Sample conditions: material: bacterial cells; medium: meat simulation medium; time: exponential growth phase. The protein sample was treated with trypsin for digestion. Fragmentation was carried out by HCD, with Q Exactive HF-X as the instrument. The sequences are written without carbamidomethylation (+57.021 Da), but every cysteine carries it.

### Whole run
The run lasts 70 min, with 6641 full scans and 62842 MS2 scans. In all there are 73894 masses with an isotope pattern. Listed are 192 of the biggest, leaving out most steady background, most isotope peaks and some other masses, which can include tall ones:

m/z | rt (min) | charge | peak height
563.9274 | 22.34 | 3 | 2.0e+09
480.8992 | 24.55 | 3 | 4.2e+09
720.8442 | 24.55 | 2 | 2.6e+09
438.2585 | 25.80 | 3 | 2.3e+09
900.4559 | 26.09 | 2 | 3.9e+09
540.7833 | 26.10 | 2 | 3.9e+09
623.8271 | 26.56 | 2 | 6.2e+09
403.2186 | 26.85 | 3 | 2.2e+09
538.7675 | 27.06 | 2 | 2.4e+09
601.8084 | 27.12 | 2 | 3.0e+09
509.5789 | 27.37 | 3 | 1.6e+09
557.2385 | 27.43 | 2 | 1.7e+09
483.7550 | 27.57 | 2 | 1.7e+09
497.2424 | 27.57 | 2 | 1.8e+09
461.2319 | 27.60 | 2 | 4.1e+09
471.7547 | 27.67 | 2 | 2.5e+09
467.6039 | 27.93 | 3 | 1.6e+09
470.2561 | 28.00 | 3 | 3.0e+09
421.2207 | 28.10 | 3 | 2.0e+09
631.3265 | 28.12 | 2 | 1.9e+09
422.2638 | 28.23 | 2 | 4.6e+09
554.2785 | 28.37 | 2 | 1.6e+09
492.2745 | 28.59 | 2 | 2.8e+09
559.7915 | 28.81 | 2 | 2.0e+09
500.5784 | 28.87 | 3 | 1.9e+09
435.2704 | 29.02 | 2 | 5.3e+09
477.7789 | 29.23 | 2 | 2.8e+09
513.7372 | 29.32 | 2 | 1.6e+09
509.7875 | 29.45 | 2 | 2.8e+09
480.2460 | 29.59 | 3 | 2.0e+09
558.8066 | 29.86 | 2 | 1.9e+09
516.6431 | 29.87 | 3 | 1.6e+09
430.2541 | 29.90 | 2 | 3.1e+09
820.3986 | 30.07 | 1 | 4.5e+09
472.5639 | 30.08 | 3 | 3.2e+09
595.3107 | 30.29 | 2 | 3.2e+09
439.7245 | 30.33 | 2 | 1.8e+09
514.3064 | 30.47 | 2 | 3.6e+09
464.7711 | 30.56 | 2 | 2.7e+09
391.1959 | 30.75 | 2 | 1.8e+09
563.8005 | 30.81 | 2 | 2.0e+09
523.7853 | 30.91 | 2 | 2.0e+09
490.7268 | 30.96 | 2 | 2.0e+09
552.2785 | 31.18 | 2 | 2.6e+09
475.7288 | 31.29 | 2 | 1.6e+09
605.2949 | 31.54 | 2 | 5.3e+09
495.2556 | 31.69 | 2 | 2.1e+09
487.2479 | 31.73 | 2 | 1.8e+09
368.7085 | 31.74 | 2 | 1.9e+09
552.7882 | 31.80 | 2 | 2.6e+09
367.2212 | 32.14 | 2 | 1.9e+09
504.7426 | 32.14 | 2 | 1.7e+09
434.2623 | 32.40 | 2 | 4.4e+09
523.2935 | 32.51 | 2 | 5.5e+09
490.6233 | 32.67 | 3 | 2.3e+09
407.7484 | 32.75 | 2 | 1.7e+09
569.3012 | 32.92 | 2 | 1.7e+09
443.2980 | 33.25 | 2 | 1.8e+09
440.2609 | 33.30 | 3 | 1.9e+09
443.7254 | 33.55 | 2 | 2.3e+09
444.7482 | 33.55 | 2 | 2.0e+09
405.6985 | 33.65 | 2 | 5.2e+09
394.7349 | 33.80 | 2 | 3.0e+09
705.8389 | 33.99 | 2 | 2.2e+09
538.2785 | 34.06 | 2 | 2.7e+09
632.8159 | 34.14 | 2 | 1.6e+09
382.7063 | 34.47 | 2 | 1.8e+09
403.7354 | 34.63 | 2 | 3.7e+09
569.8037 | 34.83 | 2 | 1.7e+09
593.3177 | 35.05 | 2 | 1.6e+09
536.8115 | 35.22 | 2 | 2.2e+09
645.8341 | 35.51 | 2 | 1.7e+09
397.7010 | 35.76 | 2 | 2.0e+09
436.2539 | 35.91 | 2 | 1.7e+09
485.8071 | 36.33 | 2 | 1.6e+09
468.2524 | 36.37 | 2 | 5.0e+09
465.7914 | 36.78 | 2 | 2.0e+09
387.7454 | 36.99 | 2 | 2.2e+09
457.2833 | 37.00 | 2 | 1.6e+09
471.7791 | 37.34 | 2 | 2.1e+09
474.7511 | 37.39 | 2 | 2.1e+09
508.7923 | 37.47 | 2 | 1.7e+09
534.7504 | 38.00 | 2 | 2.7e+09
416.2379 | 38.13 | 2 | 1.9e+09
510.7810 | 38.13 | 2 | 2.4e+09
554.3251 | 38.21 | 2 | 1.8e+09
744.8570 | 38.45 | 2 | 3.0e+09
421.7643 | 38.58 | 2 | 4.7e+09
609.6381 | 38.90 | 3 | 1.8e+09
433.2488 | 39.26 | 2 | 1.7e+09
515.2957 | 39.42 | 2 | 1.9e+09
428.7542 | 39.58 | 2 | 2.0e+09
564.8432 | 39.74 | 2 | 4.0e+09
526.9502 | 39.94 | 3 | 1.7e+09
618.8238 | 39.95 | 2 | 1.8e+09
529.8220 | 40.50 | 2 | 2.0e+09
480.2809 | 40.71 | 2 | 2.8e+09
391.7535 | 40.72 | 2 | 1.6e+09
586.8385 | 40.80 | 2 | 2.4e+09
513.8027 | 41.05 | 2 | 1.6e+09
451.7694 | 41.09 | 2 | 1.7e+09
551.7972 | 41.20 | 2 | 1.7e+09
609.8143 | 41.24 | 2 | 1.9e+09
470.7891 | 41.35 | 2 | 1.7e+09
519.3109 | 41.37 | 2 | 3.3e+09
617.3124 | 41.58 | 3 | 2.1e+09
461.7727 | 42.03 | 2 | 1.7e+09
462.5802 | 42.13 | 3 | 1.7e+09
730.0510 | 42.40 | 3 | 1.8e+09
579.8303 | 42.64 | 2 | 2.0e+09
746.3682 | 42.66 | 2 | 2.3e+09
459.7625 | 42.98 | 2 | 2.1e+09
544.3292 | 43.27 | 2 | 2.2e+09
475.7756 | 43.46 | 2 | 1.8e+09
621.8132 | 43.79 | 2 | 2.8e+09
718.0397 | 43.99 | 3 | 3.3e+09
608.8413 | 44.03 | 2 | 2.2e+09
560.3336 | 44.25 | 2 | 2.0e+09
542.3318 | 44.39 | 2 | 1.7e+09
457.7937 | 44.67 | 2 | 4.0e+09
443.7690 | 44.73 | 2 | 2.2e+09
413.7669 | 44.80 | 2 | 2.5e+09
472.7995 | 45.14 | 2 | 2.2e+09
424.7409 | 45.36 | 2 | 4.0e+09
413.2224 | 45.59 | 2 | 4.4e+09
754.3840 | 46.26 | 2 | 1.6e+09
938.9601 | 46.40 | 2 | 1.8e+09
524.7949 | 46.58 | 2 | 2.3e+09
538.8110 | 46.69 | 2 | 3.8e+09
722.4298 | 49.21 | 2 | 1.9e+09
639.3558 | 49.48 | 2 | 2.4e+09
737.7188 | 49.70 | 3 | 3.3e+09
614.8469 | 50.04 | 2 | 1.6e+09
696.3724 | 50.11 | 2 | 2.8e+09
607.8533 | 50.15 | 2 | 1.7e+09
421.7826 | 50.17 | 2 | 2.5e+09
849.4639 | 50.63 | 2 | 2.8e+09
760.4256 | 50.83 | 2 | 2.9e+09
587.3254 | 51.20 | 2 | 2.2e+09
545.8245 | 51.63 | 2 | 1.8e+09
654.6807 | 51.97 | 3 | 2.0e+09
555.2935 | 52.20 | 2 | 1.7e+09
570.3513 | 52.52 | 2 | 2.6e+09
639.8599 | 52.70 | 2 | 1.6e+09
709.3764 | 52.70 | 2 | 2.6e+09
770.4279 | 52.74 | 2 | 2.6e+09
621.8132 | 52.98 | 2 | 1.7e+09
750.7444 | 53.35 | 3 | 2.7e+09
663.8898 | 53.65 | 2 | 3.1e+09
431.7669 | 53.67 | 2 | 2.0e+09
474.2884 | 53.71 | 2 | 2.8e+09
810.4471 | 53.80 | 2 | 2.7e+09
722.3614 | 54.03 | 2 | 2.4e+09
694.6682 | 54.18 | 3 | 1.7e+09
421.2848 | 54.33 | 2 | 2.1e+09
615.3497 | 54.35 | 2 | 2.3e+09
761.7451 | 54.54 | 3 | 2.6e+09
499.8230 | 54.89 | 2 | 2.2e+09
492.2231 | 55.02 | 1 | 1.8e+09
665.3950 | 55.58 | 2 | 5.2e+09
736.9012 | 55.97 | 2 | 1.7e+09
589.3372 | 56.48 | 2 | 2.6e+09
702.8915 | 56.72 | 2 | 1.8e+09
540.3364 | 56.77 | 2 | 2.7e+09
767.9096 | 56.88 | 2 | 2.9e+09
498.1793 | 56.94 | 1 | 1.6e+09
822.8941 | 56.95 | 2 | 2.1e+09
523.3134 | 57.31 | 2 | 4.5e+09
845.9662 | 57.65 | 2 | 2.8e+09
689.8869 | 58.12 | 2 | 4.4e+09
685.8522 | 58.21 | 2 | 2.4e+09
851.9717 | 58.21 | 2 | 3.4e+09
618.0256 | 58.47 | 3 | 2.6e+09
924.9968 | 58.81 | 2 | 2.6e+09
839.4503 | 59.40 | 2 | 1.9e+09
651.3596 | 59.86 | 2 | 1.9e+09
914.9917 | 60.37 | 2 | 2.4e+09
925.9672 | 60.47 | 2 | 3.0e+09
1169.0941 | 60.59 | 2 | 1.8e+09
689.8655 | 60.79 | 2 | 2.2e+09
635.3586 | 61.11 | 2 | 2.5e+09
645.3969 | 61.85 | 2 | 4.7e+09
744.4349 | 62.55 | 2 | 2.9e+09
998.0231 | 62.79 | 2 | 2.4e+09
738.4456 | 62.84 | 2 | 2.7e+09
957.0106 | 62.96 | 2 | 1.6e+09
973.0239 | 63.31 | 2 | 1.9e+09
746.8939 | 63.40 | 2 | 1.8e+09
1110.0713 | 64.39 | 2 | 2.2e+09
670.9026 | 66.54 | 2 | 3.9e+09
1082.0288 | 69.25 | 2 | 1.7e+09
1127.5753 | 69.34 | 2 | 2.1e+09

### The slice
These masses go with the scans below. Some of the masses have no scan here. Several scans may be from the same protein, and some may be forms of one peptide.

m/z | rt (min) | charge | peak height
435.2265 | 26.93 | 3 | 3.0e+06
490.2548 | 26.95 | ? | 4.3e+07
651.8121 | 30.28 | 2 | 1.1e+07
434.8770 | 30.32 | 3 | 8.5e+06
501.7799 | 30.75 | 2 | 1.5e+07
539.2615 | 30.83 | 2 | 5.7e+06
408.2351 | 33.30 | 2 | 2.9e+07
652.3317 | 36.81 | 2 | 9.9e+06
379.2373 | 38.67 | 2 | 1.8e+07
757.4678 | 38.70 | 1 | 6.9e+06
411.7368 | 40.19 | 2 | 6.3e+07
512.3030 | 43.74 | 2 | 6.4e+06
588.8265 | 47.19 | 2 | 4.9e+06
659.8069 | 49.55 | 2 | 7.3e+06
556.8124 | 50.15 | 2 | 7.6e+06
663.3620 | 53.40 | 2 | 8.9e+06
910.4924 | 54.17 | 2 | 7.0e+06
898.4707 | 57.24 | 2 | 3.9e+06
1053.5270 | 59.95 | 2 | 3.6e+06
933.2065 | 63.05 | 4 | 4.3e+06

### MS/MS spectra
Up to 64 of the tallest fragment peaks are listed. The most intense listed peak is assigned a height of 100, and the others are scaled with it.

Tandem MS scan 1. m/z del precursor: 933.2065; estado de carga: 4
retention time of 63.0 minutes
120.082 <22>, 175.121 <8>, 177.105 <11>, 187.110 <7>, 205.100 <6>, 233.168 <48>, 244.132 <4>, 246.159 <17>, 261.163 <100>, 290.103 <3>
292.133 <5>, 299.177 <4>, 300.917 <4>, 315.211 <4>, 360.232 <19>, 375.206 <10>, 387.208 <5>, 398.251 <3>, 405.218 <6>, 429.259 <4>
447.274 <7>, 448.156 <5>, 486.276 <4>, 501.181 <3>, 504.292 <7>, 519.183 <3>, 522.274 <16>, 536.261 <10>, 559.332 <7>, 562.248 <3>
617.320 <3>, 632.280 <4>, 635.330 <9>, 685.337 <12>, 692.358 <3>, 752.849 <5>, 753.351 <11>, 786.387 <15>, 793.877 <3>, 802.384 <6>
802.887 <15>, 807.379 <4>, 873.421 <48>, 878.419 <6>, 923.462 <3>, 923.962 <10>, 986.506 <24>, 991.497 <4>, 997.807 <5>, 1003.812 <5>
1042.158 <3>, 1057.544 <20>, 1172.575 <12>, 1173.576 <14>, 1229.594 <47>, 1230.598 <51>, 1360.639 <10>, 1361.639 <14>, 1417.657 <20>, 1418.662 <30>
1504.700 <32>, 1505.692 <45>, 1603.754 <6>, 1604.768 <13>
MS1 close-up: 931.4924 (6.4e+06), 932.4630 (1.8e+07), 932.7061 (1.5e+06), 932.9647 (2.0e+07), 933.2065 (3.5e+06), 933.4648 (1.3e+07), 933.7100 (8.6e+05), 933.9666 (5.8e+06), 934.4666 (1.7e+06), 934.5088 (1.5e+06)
Sequence: no peptide assigned

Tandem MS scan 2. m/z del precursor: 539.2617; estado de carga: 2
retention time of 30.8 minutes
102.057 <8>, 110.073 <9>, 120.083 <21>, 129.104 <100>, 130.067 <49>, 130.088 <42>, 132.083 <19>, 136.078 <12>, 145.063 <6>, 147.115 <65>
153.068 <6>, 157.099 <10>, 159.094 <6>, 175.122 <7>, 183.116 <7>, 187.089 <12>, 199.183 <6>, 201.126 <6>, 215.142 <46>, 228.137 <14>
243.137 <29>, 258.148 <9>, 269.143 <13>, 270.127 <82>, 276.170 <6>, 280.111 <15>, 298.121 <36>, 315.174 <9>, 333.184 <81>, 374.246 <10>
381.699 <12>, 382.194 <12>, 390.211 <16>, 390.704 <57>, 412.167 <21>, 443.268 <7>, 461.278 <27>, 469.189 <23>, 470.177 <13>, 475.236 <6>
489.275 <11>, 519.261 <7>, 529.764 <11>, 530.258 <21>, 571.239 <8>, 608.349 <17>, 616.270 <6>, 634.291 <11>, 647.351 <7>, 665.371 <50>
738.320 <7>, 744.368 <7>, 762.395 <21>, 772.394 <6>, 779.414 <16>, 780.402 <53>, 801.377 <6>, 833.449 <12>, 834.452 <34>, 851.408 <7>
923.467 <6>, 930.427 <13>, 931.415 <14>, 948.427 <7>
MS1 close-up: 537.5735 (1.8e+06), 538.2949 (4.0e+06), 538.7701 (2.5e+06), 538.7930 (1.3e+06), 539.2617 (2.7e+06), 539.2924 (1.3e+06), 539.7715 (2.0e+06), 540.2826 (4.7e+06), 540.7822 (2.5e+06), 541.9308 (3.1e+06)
Sequence: no confident match

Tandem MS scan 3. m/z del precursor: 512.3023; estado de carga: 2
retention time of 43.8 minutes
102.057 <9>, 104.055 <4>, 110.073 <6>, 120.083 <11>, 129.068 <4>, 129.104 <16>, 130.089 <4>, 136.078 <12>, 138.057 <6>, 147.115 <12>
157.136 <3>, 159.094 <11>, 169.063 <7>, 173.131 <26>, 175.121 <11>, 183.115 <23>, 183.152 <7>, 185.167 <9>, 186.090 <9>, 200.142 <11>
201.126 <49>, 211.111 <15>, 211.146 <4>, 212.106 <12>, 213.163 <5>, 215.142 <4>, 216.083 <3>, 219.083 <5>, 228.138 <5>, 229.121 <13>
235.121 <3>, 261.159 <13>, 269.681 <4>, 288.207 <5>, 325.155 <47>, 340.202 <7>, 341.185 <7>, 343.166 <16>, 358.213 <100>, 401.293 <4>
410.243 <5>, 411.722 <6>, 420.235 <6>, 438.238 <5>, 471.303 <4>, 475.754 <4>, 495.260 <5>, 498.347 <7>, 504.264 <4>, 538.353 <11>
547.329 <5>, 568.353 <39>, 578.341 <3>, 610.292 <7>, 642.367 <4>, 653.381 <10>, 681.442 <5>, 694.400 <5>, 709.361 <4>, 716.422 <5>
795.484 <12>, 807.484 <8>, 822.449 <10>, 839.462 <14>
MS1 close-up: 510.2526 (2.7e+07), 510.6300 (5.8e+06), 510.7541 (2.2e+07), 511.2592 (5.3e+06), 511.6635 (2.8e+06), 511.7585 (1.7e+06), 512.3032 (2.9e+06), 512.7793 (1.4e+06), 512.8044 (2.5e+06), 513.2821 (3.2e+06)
Sequence: EVNLPIPNK [99%]
Protein: HAD family hydrolase (RAK27_03405, A0AAW9JVM7)
Assignments:
* 358.213 = y3
* 201.126 = a2
* 325.155 = b3-18
* 568.353 = y5
* 129.104 = y1-18
* 343.166 = b3
* 211.111 = b2-18
* 261.159 = y2
* 229.121 = b2
* 147.115 = y1
* 795.484 = y7
* 212.106 = internal-PN
* 200.142 = internal-NL-28
* 102.057 = a1
* 341.185 = y3-17
* 340.202 = y3-18
* 183.152 = internal-LP-28
* 438.238 = b4-18
* 228.138 = internal-NL
* 681.442 = y6
* 130.089 = y1-17
* 211.146 = internal-LP
* 471.303 = y4

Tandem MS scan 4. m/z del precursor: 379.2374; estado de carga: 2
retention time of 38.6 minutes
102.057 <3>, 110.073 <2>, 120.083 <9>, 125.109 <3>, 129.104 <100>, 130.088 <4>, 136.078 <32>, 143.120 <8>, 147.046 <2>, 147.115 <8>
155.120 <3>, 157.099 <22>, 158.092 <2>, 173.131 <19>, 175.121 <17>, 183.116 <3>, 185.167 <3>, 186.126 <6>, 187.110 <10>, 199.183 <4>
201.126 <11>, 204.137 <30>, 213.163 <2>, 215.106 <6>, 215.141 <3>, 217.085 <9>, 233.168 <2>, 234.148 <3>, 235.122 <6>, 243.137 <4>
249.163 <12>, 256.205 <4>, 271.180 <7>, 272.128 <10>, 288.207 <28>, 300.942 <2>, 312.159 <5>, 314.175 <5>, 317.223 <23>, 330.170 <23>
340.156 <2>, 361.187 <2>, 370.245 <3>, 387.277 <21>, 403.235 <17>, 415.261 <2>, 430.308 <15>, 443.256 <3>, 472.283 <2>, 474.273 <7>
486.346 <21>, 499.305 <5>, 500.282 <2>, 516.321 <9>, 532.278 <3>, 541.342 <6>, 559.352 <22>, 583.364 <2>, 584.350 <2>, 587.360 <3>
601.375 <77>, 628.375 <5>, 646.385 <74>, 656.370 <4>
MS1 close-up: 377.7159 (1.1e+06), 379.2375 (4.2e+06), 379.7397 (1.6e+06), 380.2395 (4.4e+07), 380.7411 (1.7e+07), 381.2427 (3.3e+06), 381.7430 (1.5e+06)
Sequence: GVDVVIR [99%]
Protein: Ribosome biogenesis GTPase YqeH (yqeH, A0AAW9JXT8)
Assignments:
* 129.104 = a2
* 601.375 = y5
* 288.207 = y2
* 157.099 = b2
* 387.277 = y3
* 486.346 = y4
* 175.121 = y1
* 272.128 = b3
* 187.110 = internal-VD-28
* 271.180 = y2-17
* 215.106 = internal-VD
* 314.175 = internal-VDV
* 185.167 = internal-VI-28
* 158.092 = y1-17
* 584.350 = y5-17
* 583.364 = y5-18
* 213.163 = internal-VI

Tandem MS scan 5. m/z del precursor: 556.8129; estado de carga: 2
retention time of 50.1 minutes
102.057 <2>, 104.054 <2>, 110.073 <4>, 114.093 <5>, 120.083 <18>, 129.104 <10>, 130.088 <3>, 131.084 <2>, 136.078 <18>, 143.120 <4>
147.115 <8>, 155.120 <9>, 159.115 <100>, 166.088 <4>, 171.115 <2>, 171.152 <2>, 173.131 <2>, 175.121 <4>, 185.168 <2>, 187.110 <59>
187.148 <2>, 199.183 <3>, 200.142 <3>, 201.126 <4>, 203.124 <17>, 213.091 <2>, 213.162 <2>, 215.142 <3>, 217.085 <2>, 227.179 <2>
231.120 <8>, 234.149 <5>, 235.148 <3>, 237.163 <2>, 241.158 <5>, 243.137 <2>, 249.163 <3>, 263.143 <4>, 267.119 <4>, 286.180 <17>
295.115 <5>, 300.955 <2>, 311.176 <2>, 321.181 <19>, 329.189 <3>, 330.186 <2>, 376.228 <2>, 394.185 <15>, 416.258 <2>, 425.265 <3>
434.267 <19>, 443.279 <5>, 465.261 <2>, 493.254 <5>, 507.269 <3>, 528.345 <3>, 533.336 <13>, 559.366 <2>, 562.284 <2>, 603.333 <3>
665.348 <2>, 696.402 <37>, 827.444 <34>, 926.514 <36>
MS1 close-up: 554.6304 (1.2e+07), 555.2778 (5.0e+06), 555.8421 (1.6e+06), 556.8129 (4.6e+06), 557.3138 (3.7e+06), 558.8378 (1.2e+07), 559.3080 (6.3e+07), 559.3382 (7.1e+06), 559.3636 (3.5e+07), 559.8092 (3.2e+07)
Sequence: SVVMYVLSSK [99%]
Protein: HAD family hydrolase (RAK27_03405, A0AAW9JVM7)
Assignments:
* 159.115 = a2
* 187.110 = b2
* 696.402 = y6
* 926.514 = y8
* 827.444 = y7
* 321.181 = y3
* 434.267 = y4
* 136.078 = imm. Y
* 203.124 = internal-VM-28
* 286.180 = b3
* 394.185 = internal-VMY
* 533.336 = y5
* 129.104 = y1-18
* 231.120 = internal-VM
* 147.115 = y1
* 295.115 = internal-MY
* 493.254 = internal-VVMY
* 234.149 = y2
* 201.126 = internal-LS
* 267.119 = internal-MY-28
* 263.143 = internal-YV
* 130.088 = y1-17
* 235.148 = internal-YV-28
* 507.269 = internal-MYVL
* 104.054 = imm. M
* 416.258 = y4-18
* 213.162 = internal-VL
* 173.131 = internal-LS-28
* 185.168 = internal-VL-28
* 376.228 = internal-YVL

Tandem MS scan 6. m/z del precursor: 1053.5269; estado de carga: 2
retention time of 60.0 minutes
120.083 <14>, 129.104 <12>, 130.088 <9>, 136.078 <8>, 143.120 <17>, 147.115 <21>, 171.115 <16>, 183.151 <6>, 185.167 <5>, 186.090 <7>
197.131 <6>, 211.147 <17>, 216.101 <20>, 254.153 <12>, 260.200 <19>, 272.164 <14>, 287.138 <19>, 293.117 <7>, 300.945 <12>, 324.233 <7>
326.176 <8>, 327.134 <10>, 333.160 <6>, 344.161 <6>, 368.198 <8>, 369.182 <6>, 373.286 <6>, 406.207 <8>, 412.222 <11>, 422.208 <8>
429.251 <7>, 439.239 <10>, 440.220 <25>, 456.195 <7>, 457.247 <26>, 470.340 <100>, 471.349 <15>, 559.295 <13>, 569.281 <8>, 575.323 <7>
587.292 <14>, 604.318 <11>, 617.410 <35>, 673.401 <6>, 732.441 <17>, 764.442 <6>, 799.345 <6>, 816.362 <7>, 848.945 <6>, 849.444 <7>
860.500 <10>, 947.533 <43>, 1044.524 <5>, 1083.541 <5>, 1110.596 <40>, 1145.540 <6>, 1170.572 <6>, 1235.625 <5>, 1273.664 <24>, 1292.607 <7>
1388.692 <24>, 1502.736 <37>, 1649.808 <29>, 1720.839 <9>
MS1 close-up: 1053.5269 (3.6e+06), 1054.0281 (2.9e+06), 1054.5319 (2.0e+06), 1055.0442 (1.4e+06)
Sequence: GLTNAFNDYYSQDFPLIK [99%]
Protein: Abortive phage infection protein (BN424_mp0014, A0A1Z5AWY3)
Assignments:
* 470.340 = y4
* 947.533 = y8
* 1110.596 = y9
* 1502.736 = y12
* 617.410 = y5
* 1649.808 = y13
* 457.247 = b5
* 440.220 = b5-17
* 1273.664 = y10
* 1388.692 = y11
* 147.115 = y1
* 216.101 = internal-TN
* 287.138 = internal-TNA
* 260.200 = y2
* 211.147 = internal-PL
* 143.120 = a2
* 732.441 = y6
* 171.115 = b2
* 120.083 = imm. F
* 272.164 = b3
* 587.292 = b6-17
* 129.104 = y1-18
* 254.153 = b3-18
* 604.318 = b6
* 860.500 = y7
* 439.239 = b5-18
* 1720.839 = y14
* 130.088 = y1-17
* 368.198 = b4-18
* 136.078 = imm. Y
* 324.233 = internal-PLI
* 816.362 = b8-17
* 429.251 = a5
* 186.090 = internal-NA
* 369.182 = b4-17
* 373.286 = y3
* 183.151 = internal-PL-28
* 333.160 = internal-NAF
* 1044.524 = prec-18^2

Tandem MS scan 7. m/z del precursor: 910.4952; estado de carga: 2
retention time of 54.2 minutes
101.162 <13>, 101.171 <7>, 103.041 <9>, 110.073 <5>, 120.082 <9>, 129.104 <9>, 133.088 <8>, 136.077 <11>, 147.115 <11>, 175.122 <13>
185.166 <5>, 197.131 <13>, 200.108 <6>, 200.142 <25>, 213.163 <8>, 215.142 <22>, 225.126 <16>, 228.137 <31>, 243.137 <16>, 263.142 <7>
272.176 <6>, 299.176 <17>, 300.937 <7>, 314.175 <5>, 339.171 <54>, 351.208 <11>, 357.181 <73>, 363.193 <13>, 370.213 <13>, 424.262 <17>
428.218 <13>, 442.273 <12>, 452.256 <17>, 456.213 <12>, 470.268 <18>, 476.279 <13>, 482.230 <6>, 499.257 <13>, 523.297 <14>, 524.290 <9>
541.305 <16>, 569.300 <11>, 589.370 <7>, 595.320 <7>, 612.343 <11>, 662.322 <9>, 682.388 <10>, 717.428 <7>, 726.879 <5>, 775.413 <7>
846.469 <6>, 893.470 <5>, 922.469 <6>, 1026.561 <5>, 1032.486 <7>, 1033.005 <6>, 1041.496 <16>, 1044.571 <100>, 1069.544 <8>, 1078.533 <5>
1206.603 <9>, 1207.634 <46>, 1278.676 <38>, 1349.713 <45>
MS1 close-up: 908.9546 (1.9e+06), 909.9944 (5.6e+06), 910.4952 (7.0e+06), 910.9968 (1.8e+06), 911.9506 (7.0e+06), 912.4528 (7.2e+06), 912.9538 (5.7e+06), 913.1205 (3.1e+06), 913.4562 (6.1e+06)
Sequence: EINIAAYPTEQILSEK with an M+1 precursor [99%]
Protein: Abortive phage infection protein (BN424_mp0014, A0A1Z5AWY3)
Assignments:
* 1044.571 = y9
* 357.181 = b3
* 339.171 = b3-18
* 1207.634 = y10
* 1349.713 = y12
* 1278.676 = y11
* 228.137 = internal-IN
* 200.142 = internal-IN-28
* 215.142 = a2
* 470.268 = b4
* 299.176 = internal-NIA
* 452.256 = b4-18
* 243.137 = b2
* 225.126 = b2-18
* 541.305 = b5
* 523.297 = b5-18
* 363.193 = y3
* 476.279 = y4
* 370.213 = internal-NIAA
* 456.213 = internal-PTEQ
* 442.273 = a4
* 569.300 = internal-PTEQI
* 612.343 = b6
* 136.077 = imm. Y
* 147.115 = y1
* 682.388 = internal-PTEQIL
* 129.104 = y1-18
* 775.413 = b7
* 595.320 = b6-17
* 589.370 = y5
* 717.428 = y6
* 846.469 = y7
* 1026.561 = y9-18

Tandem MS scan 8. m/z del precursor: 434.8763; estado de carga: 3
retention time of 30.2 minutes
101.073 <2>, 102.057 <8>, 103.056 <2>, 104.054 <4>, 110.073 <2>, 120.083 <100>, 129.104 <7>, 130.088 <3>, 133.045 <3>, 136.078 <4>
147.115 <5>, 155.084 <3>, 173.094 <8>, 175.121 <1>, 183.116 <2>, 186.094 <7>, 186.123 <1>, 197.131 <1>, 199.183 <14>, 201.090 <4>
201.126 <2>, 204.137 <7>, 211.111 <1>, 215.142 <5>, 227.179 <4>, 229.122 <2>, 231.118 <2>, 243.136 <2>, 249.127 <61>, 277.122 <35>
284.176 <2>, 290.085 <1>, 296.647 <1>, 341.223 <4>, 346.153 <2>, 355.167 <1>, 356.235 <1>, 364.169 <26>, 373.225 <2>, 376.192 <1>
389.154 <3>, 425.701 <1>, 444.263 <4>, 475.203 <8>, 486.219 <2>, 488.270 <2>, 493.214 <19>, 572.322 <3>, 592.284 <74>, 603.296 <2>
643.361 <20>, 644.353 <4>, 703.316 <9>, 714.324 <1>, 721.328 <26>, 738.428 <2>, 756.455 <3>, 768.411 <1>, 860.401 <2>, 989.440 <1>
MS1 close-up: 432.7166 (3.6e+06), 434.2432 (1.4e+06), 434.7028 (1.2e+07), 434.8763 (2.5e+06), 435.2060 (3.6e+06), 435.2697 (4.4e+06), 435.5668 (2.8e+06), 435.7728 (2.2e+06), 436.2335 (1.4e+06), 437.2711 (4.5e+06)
Sequence: AELEEQDGFHK [99%]
Protein: Regulatory protein RecX (recX, A0AAW9JYA9)
Assignments:
* 120.083 = imm. F
* 173.094 = a2
* 102.057 = imm. E
* 129.104 = y1-18
* 147.115 = y1
* 201.090 = b2
* 130.088 = y1-17
* 860.401 = y7
* 488.270 = y4
* 110.073 = imm. H
* 284.176 = y2
* 486.219 = y8-18^2
* 603.296 = y5
* 101.073 = imm. Q
* 714.324 = y6-17
* 989.440 = y8
Probably co-isolated: FEVECGK/2 at m/z 434.70, with y2 204.137, b2 277.122, y3 364.169, b3 376.192, y4 493.214, y5 592.284, y6 721.328

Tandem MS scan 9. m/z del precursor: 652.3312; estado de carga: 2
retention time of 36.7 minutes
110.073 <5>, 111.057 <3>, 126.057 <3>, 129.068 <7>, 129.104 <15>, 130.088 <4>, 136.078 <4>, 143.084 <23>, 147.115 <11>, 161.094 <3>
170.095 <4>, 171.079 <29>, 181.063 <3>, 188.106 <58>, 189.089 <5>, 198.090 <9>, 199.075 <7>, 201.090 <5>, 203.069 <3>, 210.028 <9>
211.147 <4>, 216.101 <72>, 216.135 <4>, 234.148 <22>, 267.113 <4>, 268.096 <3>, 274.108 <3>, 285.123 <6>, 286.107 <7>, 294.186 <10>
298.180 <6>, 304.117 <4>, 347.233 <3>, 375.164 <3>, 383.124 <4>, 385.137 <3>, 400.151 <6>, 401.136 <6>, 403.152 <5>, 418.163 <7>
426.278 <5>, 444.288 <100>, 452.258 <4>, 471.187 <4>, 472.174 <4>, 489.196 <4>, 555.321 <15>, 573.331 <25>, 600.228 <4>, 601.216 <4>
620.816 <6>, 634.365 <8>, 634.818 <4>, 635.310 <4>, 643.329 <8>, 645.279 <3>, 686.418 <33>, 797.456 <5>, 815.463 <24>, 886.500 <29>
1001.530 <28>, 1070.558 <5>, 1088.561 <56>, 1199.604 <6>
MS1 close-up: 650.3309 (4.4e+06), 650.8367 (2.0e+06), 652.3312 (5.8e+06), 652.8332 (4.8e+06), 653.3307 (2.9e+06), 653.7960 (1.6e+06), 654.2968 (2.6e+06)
Sequence: NTSDAEIEPLSK [99%]
Protein: DUF3899 domain-containing protein (RAK27_07320, A0AAW9K440)
Assignments:
* 444.288 = y4
* 216.101 = b2
* 188.106 = a2
* 1088.561 = y10
* 686.418 = y6
* 886.500 = y8
* 171.079 = internal-TS-18
* 1001.530 = y9
* 573.331 = y5
* 815.463 = y7
* 234.148 = y2
* 555.321 = y5-18
* 129.104 = y1-18
* 147.115 = y1
* 198.090 = b2-18
* 643.329 = prec-18^2
* 199.075 = b2-17
* 418.163 = b4
* 286.107 = b3-17
* 285.123 = b3-18
* 298.180 = internal-PLS
* 400.151 = b4-18
* 401.136 = b4-17
* 797.456 = y7-18
* 426.278 = y4-18
* 403.152 = internal-SDAE
* 189.089 = internal-TS
* 1070.558 = y10-18
* 201.090 = internal-AE
* 216.135 = y2-18
* 601.216 = b6-17
* 471.187 = b5-18
* 130.088 = y1-17
* 472.174 = b5-17
* 304.117 = internal-TSD
* 211.147 = internal-PL
* 489.196 = b5
* 347.233 = y3
* 274.108 = internal-SDA
* 203.069 = internal-SD
* 161.094 = internal-TS-28

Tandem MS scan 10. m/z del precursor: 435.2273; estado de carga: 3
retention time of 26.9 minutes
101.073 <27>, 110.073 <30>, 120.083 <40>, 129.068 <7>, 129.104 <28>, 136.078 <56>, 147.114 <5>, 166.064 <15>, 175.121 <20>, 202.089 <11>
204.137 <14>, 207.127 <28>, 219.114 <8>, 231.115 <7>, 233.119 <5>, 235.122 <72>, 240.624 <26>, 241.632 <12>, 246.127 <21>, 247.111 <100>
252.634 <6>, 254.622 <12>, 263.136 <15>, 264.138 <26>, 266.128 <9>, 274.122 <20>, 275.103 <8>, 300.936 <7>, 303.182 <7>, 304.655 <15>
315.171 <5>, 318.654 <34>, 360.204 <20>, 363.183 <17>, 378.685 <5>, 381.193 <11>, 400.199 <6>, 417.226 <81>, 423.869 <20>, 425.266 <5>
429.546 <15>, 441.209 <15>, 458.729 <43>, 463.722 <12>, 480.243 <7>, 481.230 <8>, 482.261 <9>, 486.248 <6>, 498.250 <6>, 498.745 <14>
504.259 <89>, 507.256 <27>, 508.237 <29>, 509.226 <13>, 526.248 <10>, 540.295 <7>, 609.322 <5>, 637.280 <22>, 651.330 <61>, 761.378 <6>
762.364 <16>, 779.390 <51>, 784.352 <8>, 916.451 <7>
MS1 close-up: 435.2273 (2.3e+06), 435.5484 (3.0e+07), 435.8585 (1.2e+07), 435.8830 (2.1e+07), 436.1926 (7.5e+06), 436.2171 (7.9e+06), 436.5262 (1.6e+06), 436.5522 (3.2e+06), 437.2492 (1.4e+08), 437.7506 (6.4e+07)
Sequence: YKENEVDHLR with an M+1 precursor [25%]
Protein: HAD family hydrolase (RAK27_03405, A0AAW9JVM7), if the peptide is right
Assignments:
* 136.078 = imm. Y
* 110.073 = imm. H
* 508.237 = b8^2
* 175.121 = y1
* 540.295 = y4
* 425.266 = y3

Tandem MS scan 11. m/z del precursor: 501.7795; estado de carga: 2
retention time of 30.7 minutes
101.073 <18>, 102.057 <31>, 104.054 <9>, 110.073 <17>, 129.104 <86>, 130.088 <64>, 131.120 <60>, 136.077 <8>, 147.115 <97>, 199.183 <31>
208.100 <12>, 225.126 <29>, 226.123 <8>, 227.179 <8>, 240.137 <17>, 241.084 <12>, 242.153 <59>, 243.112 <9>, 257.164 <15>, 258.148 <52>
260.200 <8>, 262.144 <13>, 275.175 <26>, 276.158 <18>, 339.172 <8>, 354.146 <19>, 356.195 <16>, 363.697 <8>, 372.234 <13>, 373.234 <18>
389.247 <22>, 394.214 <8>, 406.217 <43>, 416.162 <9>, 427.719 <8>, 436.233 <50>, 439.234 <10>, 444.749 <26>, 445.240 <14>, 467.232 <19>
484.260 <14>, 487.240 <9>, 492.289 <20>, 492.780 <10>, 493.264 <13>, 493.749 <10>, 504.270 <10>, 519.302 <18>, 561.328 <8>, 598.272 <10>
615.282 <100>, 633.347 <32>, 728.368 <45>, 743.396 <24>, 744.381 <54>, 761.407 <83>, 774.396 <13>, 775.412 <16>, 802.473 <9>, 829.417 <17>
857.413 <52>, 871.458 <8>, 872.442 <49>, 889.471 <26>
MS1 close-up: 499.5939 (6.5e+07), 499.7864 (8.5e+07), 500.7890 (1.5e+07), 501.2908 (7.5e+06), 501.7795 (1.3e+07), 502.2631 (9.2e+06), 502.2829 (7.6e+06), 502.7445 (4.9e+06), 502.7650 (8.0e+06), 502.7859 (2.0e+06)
Sequence: IQQNLMQK [99%]
Protein: Regulatory protein RecX (recX, A0AAW9JYA9)
Assignments:
* 147.115 = y1
* 129.104 = y1-18
* 761.407 = y6
* 130.088 = y1-17
* 242.153 = b2
* 744.381 = y6-17
* 258.148 = y2-17
* 872.442 = y7-17
* 406.217 = y3
* 633.347 = y5
* 225.126 = b2-17
* 889.471 = y7
* 275.175 = y2
* 467.232 = b4-17
* 101.073 = imm. Q
* 519.302 = y4
* 356.195 = internal-QNL
* 257.164 = y2-18
* 445.240 = y7^2
* 484.260 = b4
* 493.264 = prec-17^2
* 492.780 = prec-18^2
* 487.240 = internal-QNLM
* 104.054 = imm. M
* 243.112 = internal-QN

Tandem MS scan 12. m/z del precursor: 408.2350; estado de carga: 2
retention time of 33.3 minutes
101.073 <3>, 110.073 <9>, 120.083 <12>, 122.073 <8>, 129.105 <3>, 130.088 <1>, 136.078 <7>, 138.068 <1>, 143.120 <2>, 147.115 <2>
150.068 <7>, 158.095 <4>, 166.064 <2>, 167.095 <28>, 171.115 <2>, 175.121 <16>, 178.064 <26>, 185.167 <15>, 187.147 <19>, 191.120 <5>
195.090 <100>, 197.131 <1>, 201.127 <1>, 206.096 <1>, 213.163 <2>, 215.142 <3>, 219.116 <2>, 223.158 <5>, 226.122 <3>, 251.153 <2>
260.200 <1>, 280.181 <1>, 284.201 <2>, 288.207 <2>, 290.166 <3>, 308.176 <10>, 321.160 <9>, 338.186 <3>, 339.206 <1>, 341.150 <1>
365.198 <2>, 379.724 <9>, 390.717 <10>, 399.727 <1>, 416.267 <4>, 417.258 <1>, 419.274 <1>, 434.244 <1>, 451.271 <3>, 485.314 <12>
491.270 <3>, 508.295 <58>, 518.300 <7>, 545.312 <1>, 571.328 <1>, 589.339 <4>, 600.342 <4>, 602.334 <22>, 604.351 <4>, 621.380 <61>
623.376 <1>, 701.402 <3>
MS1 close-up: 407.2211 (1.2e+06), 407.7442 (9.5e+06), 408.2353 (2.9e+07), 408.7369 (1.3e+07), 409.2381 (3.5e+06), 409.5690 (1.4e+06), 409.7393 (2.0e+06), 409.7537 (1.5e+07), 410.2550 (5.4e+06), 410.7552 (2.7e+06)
Sequence: HIGIYGR [55%]
Protein: Thioesterase (C122C_0138, A0ABP2BAA0, Leuconostoc gasicomitatum), if the peptide is right
Assignments:
* 508.295 = y4
* 175.121 = y1
* 308.176 = b3
* 110.073 = imm. H
* 136.078 = imm. Y
* 223.158 = a2
* 158.095 = y1-17
* 491.270 = y4-17
* 290.166 = b3-18
* 251.153 = b2
* 280.181 = a3

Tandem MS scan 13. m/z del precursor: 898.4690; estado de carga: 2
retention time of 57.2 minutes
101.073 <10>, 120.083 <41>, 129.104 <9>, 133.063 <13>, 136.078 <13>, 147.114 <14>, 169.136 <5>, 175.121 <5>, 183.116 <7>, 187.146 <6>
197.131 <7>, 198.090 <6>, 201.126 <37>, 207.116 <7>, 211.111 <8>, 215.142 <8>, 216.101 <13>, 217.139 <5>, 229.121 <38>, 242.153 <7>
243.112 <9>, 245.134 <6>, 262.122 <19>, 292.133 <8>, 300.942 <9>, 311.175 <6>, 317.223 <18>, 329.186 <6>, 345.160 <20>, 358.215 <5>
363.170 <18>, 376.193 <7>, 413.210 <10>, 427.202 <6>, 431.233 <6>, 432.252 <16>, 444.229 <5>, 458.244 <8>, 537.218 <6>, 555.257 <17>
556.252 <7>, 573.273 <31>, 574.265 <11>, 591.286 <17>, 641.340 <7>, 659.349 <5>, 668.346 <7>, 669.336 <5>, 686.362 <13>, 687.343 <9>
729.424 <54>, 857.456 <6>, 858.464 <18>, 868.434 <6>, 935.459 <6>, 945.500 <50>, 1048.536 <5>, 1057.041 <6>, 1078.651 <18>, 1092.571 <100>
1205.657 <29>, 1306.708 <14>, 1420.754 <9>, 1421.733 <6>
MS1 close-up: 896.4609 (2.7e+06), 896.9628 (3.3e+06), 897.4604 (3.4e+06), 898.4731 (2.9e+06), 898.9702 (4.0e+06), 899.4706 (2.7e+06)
Sequence: EVFNTIFSEPTVDGIK [99%]
Protein: Abortive phage infection protein (BN424_mp0014, A0A1Z5AWY3)
Assignments:
* 1092.571 = y10
* 729.424 = y7
* 945.500 = y9
* 120.083 = imm. F
* 229.121 = b2
* 201.126 = a2
* 573.273 = b5-18
* 1205.657 = y11
* 345.160 = internal-FNT-18
* 262.122 = internal-FN
* 858.464 = y8
* 363.170 = internal-FNT
* 317.223 = y3
* 591.286 = b5
* 432.252 = y4
* 1306.708 = y12
* 147.114 = y1
* 216.101 = internal-NT
* 686.362 = b6-18
* 574.265 = b5-17
* 413.210 = internal-PTVD
* 129.104 = y1-18
* 687.343 = b6-17
* 1420.754 = y13
* 215.142 = internal-TI
* 211.111 = b2-18
* 197.131 = internal-TI-18
* 376.193 = b3
* 311.175 = internal-NTI-18
* 187.146 = internal-TI-28
* 198.090 = internal-NT-18
* 329.186 = internal-NTI

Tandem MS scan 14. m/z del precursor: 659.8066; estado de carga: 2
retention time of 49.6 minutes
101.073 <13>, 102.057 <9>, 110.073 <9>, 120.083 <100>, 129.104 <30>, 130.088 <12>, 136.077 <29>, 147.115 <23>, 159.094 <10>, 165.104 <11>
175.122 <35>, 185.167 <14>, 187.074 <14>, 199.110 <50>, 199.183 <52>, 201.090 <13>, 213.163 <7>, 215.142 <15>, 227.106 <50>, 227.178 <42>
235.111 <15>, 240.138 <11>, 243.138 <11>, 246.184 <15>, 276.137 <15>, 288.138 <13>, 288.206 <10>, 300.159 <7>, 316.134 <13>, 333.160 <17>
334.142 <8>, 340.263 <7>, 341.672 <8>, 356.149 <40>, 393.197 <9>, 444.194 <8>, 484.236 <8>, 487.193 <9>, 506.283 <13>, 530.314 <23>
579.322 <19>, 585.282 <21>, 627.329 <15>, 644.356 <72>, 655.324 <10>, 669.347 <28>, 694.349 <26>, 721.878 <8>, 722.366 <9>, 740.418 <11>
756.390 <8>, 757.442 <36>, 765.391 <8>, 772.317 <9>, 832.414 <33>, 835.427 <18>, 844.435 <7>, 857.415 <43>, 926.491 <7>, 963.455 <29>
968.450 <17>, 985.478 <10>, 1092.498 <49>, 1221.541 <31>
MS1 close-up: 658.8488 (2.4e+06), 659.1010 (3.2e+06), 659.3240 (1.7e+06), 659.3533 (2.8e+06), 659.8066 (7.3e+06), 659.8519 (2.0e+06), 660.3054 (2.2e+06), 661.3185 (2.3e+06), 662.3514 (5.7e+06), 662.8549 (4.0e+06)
Sequence: EGFQYDGFEVK [90%]
Protein: Abortive phage infection protein (BN424_mp0014, A0A1Z5AWY3)
Assignments:
* 120.083 = imm. F
* 857.415 = y7
* 129.104 = y1-18
* 136.077 = imm. Y
* 694.349 = y6
* 147.115 = y1
* 579.322 = y5
* 968.450 = y8-17
* 333.160 = internal-GFQ
* 246.184 = y2
* 187.074 = b2
* 101.073 = imm. Q
* 316.134 = b3-18
* 130.088 = y1-17
* 985.478 = y8
* 102.057 = a1
* 444.194 = b4-18
* 484.236 = y8-18^2
* 334.142 = b3

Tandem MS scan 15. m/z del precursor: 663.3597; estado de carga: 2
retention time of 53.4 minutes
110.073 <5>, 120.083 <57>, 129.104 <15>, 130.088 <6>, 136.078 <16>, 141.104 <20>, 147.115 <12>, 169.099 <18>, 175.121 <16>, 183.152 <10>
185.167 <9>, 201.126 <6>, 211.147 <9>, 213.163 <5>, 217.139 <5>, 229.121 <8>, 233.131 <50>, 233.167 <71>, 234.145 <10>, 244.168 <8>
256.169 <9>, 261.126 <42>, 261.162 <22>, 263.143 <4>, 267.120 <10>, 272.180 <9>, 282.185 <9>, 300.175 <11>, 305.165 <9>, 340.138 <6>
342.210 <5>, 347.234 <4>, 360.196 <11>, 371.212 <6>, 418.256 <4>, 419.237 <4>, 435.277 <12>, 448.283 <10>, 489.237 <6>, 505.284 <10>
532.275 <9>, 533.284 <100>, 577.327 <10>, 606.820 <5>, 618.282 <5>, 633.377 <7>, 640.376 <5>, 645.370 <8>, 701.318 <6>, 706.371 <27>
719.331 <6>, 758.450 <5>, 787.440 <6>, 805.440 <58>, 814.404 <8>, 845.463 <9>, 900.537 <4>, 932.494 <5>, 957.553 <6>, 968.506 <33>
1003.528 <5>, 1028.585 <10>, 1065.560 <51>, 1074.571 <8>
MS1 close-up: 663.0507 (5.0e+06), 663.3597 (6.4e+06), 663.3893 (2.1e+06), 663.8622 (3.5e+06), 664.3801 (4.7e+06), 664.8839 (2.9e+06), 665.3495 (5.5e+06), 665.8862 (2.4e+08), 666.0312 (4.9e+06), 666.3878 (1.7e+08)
Sequence: LFPYVEETLSK [99%]
Protein: HAD family hydrolase (RAK27_03405, A0AAW9JVM7)
Assignments:
* 533.284 = y9^2
* 233.167 = a2
* 805.440 = y7
* 120.083 = imm. F
* 1065.560 = y9
* 233.131 = internal-PY-28
* 261.126 = internal-PY
* 968.506 = y8
* 706.371 = y6
* 261.162 = b2
* 136.078 = imm. Y
* 129.104 = y1-18
* 147.115 = y1
* 360.196 = internal-PYV
* 577.327 = y5
* 234.145 = y2
* 448.283 = y4
* 229.121 = internal-VE
* 1074.571 = b9-18
* 130.088 = y1-17
* 489.237 = internal-PYVE
* 719.331 = internal-PYVEET
* 201.126 = internal-LS
* 618.282 = internal-PYVEE
* 606.820 = y10^2
* 347.234 = y3
* 263.143 = internal-YV
Probably co-isolated: APIVGVVYLAASPDKPNFK/3 at m/z 662.72, with b2 169.099, b3 282.185, y4 505.284, y5 633.377, y7 845.463, y8 932.494, y9 1003.528

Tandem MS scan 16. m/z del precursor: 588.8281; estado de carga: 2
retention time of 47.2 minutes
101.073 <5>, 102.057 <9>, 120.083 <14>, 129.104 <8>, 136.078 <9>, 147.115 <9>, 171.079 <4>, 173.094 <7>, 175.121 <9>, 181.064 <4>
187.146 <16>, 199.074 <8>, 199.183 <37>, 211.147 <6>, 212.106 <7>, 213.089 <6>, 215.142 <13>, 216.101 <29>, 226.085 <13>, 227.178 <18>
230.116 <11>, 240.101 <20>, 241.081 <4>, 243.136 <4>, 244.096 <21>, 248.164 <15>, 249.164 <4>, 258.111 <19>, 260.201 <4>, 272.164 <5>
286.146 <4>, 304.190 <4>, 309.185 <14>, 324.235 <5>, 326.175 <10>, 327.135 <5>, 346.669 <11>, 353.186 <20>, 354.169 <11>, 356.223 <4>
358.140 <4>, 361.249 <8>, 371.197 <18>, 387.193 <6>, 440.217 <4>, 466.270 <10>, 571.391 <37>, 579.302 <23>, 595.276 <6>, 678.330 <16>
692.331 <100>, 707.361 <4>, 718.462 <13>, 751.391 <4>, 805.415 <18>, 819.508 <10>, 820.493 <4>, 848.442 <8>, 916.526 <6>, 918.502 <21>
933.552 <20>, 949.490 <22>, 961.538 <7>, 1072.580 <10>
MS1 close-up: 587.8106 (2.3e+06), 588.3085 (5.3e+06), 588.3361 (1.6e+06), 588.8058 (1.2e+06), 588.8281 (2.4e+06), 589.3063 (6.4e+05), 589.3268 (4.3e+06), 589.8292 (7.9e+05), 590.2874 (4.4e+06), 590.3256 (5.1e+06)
Sequence: NENTFPLITK [90%]
Protein: Regulatory protein RecX (recX, A0AAW9JYA9)
Assignments:
* 571.391 = y5
* 216.101 = a2
* 244.096 = b2
* 933.552 = y8
* 248.164 = y2
* 120.083 = imm. F
* 226.085 = b2-18
* 718.462 = y6
* 819.508 = y7
* 102.057 = imm. E
* 147.115 = y1
* 361.249 = y3
* 129.104 = y1-18
* 916.526 = y8-17
* 358.140 = b3
Probably co-isolated: QEIIPSMMAR/2 at m/z 588.31, with y1 175.121, b2 258.111, b3 371.197, y5 595.276, y6 692.331, y7 805.415, y8 918.502

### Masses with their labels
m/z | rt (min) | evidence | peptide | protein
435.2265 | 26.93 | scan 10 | YKENEVDHLR with an M+1 precursor (only a guess) | HAD family hydrolase (A0AAW9JVM7), if the peptide is right
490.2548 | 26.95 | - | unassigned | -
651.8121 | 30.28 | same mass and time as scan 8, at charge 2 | AELEEQDGFHK | recX
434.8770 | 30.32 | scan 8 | AELEEQDGFHK | recX
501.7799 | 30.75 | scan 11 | IQQNLMQK | recX
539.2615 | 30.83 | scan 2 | unassigned | -
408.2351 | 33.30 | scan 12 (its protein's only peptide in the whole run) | HIGIYGR (uncertain) | Thioesterase (A0ABP2BAA0), if the peptide is right (rests on one peptide)
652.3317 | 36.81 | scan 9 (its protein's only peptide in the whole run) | NTSDAEIEPLSK | DUF3899 domain-containing protein (A0AAW9K440) (rests on one peptide)
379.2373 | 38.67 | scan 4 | GVDVVIR | yqeH
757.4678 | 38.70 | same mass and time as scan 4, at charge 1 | GVDVVIR | yqeH
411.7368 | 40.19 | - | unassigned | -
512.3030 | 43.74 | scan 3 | EVNLPIPNK | HAD family hydrolase (A0AAW9JVM7)
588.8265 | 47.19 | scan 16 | NENTFPLITK | recX
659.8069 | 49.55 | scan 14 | EGFQYDGFEVK | Abortive phage infection protein (A0A1Z5AWY3)
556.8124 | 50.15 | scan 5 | SVVMYVLSSK | HAD family hydrolase (A0AAW9JVM7)
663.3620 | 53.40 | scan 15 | LFPYVEETLSK | HAD family hydrolase (A0AAW9JVM7)
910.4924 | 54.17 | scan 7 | EINIAAYPTEQILSEK with an M+1 precursor | Abortive phage infection protein (A0A1Z5AWY3)
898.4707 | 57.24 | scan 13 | EVFNTIFSEPTVDGIK | Abortive phage infection protein (A0A1Z5AWY3)
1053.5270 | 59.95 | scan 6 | GLTNAFNDYYSQDFPLIK | Abortive phage infection protein (A0A1Z5AWY3)
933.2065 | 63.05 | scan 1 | unassigned | -

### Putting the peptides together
- Scans 3, 5 and 15: 3 peptides of HAD family hydrolase (RAK27_03405, A0AAW9JVM7). These scans cover residues 32-40, 89-99 and 104-113 of its 217 residues. Scan 10 may belong here too.
- Scans 6, 7, 13 and 14: 4 peptides of Abortive phage infection protein (BN424_mp0014, A0A1Z5AWY3). These scans cover residues 84-99, 110-120, 159-174 and 220-237 of its 284 residues.
- Scans 8, 11 and 16: 3 peptides of Regulatory protein RecX (recX, A0AAW9JYA9). These scans cover residues 14-23, 68-78 and 201-208 of its 286 residues.